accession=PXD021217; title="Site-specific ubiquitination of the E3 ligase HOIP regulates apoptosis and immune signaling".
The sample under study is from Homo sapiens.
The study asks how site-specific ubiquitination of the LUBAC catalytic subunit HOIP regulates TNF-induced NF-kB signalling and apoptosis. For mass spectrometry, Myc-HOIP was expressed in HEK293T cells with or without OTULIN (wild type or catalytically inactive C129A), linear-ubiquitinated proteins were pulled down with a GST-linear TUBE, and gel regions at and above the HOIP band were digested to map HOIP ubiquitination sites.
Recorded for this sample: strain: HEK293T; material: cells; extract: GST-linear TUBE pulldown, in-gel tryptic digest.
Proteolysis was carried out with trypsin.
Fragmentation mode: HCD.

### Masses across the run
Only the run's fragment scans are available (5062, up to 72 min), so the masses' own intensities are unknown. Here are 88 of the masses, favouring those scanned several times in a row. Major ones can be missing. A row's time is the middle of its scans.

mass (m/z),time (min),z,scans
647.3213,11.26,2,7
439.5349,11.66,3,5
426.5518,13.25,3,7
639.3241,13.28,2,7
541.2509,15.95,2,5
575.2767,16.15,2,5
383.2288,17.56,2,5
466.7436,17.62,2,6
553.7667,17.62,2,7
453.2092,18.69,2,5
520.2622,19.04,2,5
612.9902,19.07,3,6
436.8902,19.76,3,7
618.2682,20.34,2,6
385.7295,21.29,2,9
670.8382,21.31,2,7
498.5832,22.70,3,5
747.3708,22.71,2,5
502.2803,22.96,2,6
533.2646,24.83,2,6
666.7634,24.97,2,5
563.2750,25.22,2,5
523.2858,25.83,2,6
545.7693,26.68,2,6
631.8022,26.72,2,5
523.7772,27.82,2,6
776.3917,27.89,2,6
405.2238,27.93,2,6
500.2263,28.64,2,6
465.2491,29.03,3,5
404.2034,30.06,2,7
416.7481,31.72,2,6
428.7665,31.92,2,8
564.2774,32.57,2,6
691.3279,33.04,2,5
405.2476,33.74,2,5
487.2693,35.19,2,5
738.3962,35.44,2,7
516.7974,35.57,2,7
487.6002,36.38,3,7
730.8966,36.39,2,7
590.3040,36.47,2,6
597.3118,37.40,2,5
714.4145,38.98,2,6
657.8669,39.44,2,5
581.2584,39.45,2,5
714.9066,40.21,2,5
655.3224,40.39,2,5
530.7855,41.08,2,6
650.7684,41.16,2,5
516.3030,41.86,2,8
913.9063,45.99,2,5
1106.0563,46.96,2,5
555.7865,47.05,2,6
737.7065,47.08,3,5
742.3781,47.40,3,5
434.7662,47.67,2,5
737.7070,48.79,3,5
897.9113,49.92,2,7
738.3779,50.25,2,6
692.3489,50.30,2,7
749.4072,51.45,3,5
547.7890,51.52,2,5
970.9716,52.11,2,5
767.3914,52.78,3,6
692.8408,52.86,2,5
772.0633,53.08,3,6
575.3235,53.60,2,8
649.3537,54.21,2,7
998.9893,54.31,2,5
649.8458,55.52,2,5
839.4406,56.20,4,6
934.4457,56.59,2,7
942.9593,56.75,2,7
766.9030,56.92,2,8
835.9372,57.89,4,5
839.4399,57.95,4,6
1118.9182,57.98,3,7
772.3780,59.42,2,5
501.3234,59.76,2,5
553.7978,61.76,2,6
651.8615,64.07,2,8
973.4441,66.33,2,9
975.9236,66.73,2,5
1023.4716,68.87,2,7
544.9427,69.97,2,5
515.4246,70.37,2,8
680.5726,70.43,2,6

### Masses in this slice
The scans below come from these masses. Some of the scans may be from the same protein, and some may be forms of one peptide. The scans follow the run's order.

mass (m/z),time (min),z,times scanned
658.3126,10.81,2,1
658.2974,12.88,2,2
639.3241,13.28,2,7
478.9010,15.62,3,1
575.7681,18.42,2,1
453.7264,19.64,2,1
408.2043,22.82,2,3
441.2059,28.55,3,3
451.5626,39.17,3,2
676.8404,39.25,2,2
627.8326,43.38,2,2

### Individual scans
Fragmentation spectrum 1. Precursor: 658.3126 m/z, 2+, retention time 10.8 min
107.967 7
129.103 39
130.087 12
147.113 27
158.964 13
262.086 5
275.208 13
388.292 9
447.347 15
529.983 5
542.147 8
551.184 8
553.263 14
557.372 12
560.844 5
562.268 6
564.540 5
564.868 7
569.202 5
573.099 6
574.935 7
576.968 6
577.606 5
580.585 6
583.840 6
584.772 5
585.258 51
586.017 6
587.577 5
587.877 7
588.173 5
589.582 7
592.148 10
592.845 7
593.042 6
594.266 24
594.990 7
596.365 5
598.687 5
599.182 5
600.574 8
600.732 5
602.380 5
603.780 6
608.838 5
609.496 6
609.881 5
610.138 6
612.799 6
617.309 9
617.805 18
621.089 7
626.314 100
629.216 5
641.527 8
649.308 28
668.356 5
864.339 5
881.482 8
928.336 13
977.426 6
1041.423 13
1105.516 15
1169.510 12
Best hit: M[Oxidation]NEEKEELKK + a sodium ion in place of a proton (+21.982 Da) (site open) [0.90]
Assignments:
- 129.103: y1-H2O
- 130.087: y1-NH3
- 147.113: y1
- 262.086: b2
- 275.208: y2
- 388.292: y3
- 585.258: b9²⁺
- 626.314: p-CH4SO²⁺
- 649.308: p-H2O²⁺
- 668.356: y5
- 864.339: b7-CH4SO
- 928.336: b7
- 977.426: b8-CH4SO
- 1041.423: b8
- 1105.516: b9-CH4SO
- 1169.510: b9

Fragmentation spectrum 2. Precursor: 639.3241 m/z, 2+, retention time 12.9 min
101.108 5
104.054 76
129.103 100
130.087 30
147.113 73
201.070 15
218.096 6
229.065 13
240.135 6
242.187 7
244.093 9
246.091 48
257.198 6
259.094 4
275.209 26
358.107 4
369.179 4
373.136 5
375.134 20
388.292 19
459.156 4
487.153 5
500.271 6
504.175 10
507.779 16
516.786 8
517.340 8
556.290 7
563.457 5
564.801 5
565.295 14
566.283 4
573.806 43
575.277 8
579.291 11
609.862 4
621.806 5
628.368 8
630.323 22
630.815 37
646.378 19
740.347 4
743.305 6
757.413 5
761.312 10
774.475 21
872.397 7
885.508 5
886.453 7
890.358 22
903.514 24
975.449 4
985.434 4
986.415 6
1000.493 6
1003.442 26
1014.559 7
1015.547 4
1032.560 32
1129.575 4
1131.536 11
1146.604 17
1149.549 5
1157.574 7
Compared with scan 1, the neutral mass is about 37.98 Da lighter. Recurring here: that scan's y1, y2 and y3. Shifted by that mass: that scan's b7 to 890.358, b8 to 1003.442, b9 to 1131.536.
Best hit: MNEEKEELKK [0.99]
Assignments:
- 101.108: immonium K
- 104.054: immonium M
- 129.103: y1-H2O
- 130.087: y1-NH3
- 147.113: y1
- 218.096: a2
- 229.065: b2-NH3
- 242.187: int LK
- 244.093: int NE
- 246.091: b2
- 257.198: y2-H2O
- 259.094: int EE
- 275.209: y2
- 358.107: b3-NH3
- 373.136: int NEE
- 375.134: b3
- 388.292: y3
- 487.153: b4-NH3
- 500.271: int KEEL
- 504.175: b4
- 507.779: y8-H2O²⁺
- 516.786: y8²⁺
- 517.340: y4
- 564.801: y9-H2O²⁺
- 565.295: y9-NH3²⁺
- 573.806: y9²⁺
- 628.368: y5-H2O
- 630.323: p-H2O²⁺
- 630.815: p-NH3²⁺
- 646.378: y5
- 743.305: b6-H2O
- 761.312: b6
- 774.475: y6
- 885.508: y7-H2O
- 890.358: b7
- 903.514: y7
- 975.449: a8
- 985.434: b8-H2O
- 986.415: b8-NH3
- 1003.442: b8
- 1014.559: y8-H2O
- 1032.560: y8
- 1129.575: y9-NH3
- 1131.536: b9
- 1146.604: y9

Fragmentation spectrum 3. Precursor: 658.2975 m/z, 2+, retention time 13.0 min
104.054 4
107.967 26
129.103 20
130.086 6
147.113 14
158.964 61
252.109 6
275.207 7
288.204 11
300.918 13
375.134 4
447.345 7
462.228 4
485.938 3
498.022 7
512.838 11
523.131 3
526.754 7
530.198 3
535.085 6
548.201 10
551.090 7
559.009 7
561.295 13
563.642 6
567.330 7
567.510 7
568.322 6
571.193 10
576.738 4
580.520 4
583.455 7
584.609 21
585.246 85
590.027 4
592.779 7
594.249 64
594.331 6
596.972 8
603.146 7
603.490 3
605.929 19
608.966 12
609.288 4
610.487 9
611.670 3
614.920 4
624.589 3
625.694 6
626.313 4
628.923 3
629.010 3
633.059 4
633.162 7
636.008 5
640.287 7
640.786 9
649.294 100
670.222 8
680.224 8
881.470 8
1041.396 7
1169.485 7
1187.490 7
Relative to scan 2, the neutral mass is about 37.95 Da heavier. The peaks in common include that scan's b3, y1 and y2. Moved by the same mass, divided by the ion's charge: that scan's b8 to 1041.396, b9 to 1169.485, y9²⁺ to 592.779.
Best hit: MNEEKEELKK + a calcium ion in place of two protons (+37.947 Da) (site open) [0.90]
Assignments:
- 104.054: immonium M
- 129.103: y1-H2O
- 130.086: y1-NH3
- 147.113: y1
- 275.207: y2
- 375.134: b3
- 462.228: y7-H2O²⁺
- 526.754: y8-H2O²⁺
- 576.738: b9-NH3²⁺
- 585.246: b9²⁺
- 592.779: y9²⁺
- 649.294: p-H2O²⁺
- 670.222: b5
- 1041.396: b8
- 1169.485: b9

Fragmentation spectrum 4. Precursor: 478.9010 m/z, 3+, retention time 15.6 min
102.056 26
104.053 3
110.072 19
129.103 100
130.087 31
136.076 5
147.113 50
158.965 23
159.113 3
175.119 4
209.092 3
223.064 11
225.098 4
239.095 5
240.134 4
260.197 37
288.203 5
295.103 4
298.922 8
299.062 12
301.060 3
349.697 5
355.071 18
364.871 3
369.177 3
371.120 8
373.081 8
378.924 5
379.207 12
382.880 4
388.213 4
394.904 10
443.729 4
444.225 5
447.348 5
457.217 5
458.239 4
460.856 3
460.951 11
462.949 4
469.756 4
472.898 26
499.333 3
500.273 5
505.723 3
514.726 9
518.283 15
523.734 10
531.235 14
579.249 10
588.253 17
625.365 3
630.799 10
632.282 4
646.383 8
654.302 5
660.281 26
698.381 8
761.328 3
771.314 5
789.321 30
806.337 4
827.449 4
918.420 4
Best hit: ERMNEEKEELK [0.99]
Assignments:
- 102.056: a1
- 104.053: immonium M
- 129.103: y1-H2O
- 130.087: y1-NH3
- 147.113: y1
- 260.197: y2
- 379.207: y6-H2O²⁺
- 388.213: y6²⁺
- 443.729: y7-H2O²⁺
- 444.225: y7-NH3²⁺
- 472.898: p-H2O³⁺
- 500.273: y4-H2O
- 514.726: b8-H2O²⁺
- 518.283: y4
- 523.734: b8²⁺
- 531.235: b4
- 579.249: b9-H2O²⁺
- 588.253: b9²⁺
- 632.282: a5
- 646.383: y5
- 660.281: b5
- 761.328: a6
- 771.314: b6-H2O
- 789.321: b6

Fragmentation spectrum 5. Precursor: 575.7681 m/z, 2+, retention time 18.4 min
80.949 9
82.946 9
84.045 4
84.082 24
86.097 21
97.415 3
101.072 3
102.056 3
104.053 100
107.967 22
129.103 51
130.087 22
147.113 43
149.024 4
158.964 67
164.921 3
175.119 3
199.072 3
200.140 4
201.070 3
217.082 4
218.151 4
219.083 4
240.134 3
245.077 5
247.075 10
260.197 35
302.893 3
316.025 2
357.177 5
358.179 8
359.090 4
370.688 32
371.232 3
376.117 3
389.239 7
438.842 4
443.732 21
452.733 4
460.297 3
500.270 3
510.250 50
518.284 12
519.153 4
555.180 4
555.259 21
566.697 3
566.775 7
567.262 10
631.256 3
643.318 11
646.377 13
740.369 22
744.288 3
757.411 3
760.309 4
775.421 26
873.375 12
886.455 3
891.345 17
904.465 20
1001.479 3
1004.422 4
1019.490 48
Compared with scan 2, the neutral mass is about 127.11 Da lighter. The peaks in common include that scan's y1. Shifted by that mass, divided by the ion's charge: that scan's b9 to 1004.422 (b8 here), y9 to 1019.490 (y8 here), y9²⁺ to 510.250 (y8²⁺ here).
Best hit: MN[Deamidated]EEKEELK [0.99]
Assignments:
- 84.045: immonium E-H2O
- 84.082: immonium K-NH3
- 86.097: immonium L/I
- 102.056: immonium E
- 104.053: immonium M
- 129.103: y1-H2O
- 130.087: y1-NH3
- 147.113: y1
- 217.082: int N[Deamidated]E-CO
- 219.083: a2
- 245.077: int N[Deamidated]E
- 247.075: b2
- 260.197: y2
- 359.090: b3-NH3
- 371.232: y3-H2O
- 376.117: b3
- 389.239: y3
- 443.732: y7-H2O²⁺
- 452.733: y7²⁺
- 500.270: y4-H2O
- 510.250: y8²⁺
- 518.284: y4
- 567.262: p-NH3²⁺
- 646.377: y5
- 744.288: b6-H2O
- 757.411: y6-H2O
- 775.421: y6
- 886.455: y7-H2O
- 891.345: b7
- 904.465: y7
- 1001.479: y8-H2O
- 1004.422: b8
- 1019.490: y8

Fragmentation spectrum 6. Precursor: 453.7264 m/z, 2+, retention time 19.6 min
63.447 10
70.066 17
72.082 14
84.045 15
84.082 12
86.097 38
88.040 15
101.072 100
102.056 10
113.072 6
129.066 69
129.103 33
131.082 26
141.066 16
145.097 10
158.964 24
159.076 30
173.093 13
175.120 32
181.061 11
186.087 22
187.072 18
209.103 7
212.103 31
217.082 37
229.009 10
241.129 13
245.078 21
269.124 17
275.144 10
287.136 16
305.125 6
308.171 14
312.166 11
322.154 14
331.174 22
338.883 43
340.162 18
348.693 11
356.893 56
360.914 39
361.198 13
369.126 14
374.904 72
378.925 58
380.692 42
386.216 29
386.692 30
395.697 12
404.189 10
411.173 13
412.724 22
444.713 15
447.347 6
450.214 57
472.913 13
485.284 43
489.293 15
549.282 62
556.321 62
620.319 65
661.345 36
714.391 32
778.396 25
Best hit: GAGTAVQM[Oxidation]R [0.99]
Assignments:
- 72.082: immonium V
- 84.045: immonium Q-NH3
- 101.072: a2
- 129.066: b2
- 175.120: y1
- 186.087: b3
- 269.124: b4-H2O
- 275.144: y4²⁺
- 287.136: b4
- 305.125: y2-NH3
- 322.154: y2
- 340.162: b5-H2O
- 380.692: y7-H2O²⁺
- 386.216: y3-CH4SO
- 450.214: y3
- 485.284: y4-CH4SO
- 549.282: y4
- 556.321: y5-CH4SO
- 620.319: y5
- 714.391: y7-CH4SO
- 778.396: y7

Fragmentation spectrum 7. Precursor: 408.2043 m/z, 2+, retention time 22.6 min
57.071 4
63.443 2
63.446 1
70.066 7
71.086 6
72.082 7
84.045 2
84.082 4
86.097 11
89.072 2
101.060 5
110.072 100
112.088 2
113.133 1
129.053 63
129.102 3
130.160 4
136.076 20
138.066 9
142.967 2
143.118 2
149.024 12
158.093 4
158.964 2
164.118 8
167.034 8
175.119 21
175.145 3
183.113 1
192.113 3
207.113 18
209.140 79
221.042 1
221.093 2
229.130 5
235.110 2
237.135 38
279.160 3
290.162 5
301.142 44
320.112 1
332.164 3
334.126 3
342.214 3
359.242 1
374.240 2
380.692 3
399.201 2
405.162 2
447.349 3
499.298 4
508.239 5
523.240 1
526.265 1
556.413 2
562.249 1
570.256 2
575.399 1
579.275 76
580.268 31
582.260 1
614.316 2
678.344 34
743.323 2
Best hit: HVAC[+45.9877]LAR [0.90]
Assignments:
- 72.082: immonium V
- 86.097: immonium L/I
- 110.072: immonium H
- 112.088: immonium R-NH3
- 158.093: y1-NH3
- 175.119: y1
- 209.140: a2
- 221.042: int AC[+45.9877]
- 229.130: y2-NH3
- 237.135: b2
- 290.162: b3-H2O
- 320.112: int VAC[+45.9877]
- 334.126: int AC[+45.9877]L
- 342.214: y3-NH3
- 359.242: y3
- 399.201: p-H2O²⁺
- 405.162: int AC[+45.9877]LA
- 508.239: y4
- 562.249: y5-NH3
- 570.256: b5
- 579.275: y5
- 678.344: y6

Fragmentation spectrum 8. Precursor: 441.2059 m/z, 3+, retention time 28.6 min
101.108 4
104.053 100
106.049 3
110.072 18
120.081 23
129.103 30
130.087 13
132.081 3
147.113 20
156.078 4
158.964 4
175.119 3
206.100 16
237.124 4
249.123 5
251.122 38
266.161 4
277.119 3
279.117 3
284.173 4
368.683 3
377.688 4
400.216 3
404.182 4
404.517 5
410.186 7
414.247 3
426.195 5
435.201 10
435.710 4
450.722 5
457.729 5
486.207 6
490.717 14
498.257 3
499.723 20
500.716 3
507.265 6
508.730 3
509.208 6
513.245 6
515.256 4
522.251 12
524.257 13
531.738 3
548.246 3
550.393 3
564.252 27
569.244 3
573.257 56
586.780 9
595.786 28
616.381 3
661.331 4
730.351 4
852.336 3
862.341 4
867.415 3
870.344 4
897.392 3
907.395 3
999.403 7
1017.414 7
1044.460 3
Best hit: no peptide assigned

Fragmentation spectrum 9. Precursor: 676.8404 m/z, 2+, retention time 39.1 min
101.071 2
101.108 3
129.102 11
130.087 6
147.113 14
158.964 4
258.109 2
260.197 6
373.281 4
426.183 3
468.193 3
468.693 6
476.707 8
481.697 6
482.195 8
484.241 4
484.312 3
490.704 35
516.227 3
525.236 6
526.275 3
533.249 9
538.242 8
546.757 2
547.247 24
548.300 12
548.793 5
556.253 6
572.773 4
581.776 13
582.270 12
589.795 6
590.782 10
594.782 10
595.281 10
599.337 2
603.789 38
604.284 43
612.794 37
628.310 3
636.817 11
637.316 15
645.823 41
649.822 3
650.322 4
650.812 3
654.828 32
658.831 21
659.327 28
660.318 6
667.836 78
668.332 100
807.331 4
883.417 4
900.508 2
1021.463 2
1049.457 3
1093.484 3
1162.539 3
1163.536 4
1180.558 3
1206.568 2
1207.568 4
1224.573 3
Best hit: unknown

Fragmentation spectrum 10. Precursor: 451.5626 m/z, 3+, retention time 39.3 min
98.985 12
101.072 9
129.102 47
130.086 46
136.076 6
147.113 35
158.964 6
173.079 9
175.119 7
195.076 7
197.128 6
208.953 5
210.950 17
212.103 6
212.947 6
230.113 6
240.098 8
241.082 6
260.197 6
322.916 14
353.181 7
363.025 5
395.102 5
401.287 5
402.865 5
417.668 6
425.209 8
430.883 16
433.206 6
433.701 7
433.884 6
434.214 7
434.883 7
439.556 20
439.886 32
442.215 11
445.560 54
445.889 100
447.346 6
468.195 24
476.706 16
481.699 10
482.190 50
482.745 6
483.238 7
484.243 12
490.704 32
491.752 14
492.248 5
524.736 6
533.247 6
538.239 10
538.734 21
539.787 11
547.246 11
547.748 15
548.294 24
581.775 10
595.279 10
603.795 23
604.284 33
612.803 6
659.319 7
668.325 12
Best hit: QELVTQNELLK + a calcium ion in place of two protons (+37.947 Da) (site open) [0.90]
Assignments:
- 101.072: a1
- 129.102: y1-H2O
- 130.086: y1-NH3
- 147.113: y1
- 230.113: a2
- 240.098: b2-H2O
- 241.082: b2-NH3
- 260.197: y2
- 353.181: b3-H2O
- 433.206: y7-H2O²⁺
- 433.701: y7-NH3²⁺
- 442.215: y7²⁺
- 445.560: p-H2O³⁺
- 445.889: p-NH3³⁺
- 482.745: y8-H2O²⁺
- 483.238: y8-NH3²⁺
- 491.752: y8²⁺
- 539.787: y9-NH3²⁺
- 548.294: y9²⁺
- 603.795: y10-H2O²⁺
- 612.803: y10²⁺

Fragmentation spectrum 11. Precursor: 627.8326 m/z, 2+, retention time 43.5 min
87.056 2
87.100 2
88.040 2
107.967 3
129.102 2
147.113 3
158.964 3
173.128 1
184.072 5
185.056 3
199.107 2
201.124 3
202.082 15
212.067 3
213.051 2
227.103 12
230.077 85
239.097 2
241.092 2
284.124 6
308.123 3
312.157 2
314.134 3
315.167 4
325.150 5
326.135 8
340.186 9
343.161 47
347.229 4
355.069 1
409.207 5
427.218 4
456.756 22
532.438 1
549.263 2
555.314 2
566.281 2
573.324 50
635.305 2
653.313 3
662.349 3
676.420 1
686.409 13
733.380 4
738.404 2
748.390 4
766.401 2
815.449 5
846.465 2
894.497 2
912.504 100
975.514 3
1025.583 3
Best hit: NDIPEIPESIK [0.99]
Assignments:
- 87.056: a1
- 88.040: immonium D
- 129.102: y1-H2O
- 147.113: y1
- 173.128: int SI-CO
- 199.107: int PE-CO
- 201.124: int SI
- 202.082: a2
- 212.067: b2-H2O
- 213.051: b2-NH3
- 227.103: int PE
- 230.077: b2
- 314.134: int PES
- 315.167: a3
- 325.150: b3-H2O
- 326.135: b3-NH3
- 340.186: int IPE
- 343.161: b3
- 347.229: y3
- 427.218: int IPES
- 456.756: y8²⁺
- 555.314: y5-H2O
- 566.281: int PEIPE
- 573.324: y5
- 653.313: int PEIPES
- 686.409: y6
- 815.449: y7
- 894.497: y8-H2O
- 912.504: y8
- 1025.583: y9

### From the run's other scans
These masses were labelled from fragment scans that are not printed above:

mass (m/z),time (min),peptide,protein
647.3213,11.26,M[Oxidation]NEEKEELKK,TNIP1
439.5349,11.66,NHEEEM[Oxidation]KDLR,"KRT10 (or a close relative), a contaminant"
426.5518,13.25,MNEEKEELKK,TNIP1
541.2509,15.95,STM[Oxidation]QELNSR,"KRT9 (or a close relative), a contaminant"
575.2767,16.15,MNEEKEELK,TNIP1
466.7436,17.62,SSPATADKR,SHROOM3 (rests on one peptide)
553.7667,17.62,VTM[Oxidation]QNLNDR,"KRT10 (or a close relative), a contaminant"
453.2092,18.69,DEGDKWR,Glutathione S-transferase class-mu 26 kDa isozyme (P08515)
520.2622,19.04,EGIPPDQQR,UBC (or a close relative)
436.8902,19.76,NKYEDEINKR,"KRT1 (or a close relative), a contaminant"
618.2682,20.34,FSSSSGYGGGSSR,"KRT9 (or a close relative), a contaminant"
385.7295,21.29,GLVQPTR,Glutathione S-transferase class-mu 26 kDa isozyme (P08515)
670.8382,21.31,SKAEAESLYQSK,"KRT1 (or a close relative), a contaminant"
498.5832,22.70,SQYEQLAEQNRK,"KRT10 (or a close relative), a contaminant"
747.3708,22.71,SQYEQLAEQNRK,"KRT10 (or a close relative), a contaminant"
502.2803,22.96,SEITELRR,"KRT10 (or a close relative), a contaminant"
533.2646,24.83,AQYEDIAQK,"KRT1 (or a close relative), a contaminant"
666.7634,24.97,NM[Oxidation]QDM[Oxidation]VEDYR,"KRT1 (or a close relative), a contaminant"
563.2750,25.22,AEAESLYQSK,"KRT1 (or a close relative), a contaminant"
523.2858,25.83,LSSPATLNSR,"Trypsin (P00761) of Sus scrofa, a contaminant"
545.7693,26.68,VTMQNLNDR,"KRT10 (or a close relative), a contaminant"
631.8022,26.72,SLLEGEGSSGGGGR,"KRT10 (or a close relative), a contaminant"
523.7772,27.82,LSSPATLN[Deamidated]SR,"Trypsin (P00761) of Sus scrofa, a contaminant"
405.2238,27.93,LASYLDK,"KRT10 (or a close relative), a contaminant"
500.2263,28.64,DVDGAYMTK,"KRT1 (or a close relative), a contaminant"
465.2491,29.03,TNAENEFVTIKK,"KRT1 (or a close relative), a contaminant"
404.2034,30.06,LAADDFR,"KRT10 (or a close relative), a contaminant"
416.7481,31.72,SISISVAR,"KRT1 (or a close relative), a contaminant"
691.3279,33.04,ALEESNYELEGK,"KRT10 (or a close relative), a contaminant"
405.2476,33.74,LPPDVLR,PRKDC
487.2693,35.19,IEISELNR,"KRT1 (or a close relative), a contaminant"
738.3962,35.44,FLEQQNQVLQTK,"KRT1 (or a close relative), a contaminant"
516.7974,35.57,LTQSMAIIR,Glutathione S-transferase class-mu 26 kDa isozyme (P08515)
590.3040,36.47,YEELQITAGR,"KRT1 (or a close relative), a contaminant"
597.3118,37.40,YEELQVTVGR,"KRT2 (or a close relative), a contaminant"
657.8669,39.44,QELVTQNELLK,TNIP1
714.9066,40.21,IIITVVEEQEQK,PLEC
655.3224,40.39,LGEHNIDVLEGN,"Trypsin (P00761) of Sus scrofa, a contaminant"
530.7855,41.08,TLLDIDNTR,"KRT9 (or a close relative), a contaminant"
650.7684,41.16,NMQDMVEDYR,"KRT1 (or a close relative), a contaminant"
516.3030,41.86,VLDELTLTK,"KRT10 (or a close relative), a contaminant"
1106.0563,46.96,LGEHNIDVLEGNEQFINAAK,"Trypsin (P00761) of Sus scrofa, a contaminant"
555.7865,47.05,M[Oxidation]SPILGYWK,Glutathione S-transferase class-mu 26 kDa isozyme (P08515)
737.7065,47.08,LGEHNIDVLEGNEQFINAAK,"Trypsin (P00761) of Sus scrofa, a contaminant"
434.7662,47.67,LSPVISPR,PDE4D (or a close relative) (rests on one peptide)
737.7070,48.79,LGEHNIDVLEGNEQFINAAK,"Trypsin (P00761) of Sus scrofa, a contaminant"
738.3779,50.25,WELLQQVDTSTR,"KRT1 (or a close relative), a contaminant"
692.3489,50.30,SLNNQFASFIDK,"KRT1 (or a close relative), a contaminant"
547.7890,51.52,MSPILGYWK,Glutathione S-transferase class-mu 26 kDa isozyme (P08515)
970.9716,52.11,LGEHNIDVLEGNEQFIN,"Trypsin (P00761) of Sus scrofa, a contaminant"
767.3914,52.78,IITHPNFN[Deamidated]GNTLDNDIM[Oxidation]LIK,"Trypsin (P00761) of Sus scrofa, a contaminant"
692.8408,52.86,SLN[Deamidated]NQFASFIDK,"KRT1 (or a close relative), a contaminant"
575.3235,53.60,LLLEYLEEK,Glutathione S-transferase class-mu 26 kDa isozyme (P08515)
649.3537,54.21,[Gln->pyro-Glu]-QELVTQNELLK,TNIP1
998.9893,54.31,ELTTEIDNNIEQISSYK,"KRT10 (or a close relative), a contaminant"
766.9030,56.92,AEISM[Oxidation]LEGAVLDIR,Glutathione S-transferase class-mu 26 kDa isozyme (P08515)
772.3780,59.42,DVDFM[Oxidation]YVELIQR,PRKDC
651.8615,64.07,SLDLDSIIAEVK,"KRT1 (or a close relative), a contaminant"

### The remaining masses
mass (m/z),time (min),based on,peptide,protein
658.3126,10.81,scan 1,"M[Oxidation]NEEKEELKK, carrying a sodium ion in place of a proton (+21.982 Da) at an undetermined site",TNIP1
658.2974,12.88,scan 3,MNEEKEELKK with a calcium ion in place of two protons (+37.947 Da) (unlocalised),TNIP1
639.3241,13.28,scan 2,MNEEKEELKK,TNIP1
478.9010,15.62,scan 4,ERMNEEKEELK,TNIP1
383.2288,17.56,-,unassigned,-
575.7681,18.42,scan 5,MN[Deamidated]EEKEELK,TNIP1
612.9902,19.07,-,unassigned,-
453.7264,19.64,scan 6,GAGTAVQM[Oxidation]R,SCRIB
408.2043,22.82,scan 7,HVAC[+45.9877]LAR,SCRIB
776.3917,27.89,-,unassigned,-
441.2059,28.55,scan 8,unassigned,-
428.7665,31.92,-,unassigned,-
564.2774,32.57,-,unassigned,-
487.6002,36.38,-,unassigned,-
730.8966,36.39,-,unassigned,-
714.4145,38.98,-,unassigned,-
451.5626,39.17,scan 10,"QELVTQNELLK and a calcium ion in place of two protons (+37.947 Da), position not fixed by the fragments",TNIP1
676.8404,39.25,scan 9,unassigned,-
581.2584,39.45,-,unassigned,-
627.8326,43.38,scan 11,NDIPEIPESIK,SCRIB
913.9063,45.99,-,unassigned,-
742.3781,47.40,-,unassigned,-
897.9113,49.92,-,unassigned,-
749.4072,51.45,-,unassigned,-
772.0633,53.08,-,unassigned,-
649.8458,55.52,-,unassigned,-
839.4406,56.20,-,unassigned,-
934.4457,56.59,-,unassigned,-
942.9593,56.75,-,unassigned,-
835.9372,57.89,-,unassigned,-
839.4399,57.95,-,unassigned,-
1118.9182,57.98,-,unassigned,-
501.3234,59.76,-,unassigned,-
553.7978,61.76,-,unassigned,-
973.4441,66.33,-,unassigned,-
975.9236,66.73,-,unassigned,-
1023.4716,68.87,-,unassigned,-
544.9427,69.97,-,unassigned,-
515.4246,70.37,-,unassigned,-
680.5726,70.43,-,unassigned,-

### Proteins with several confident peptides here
- Scans 1, 2, 3, 4, 5 and 10: 4 peptides of TNFAIP3-interacting protein 1 (TNIP1, Q15025). These scans cover residues 453-463 and 481-492 of its 636 residues.
- Scans 6, 7 and 11: 3 peptides of Protein scribble homolog (SCRIB, Q14160). These scans cover residues 92-102, 802-810 and 861-867 of its 1655 residues.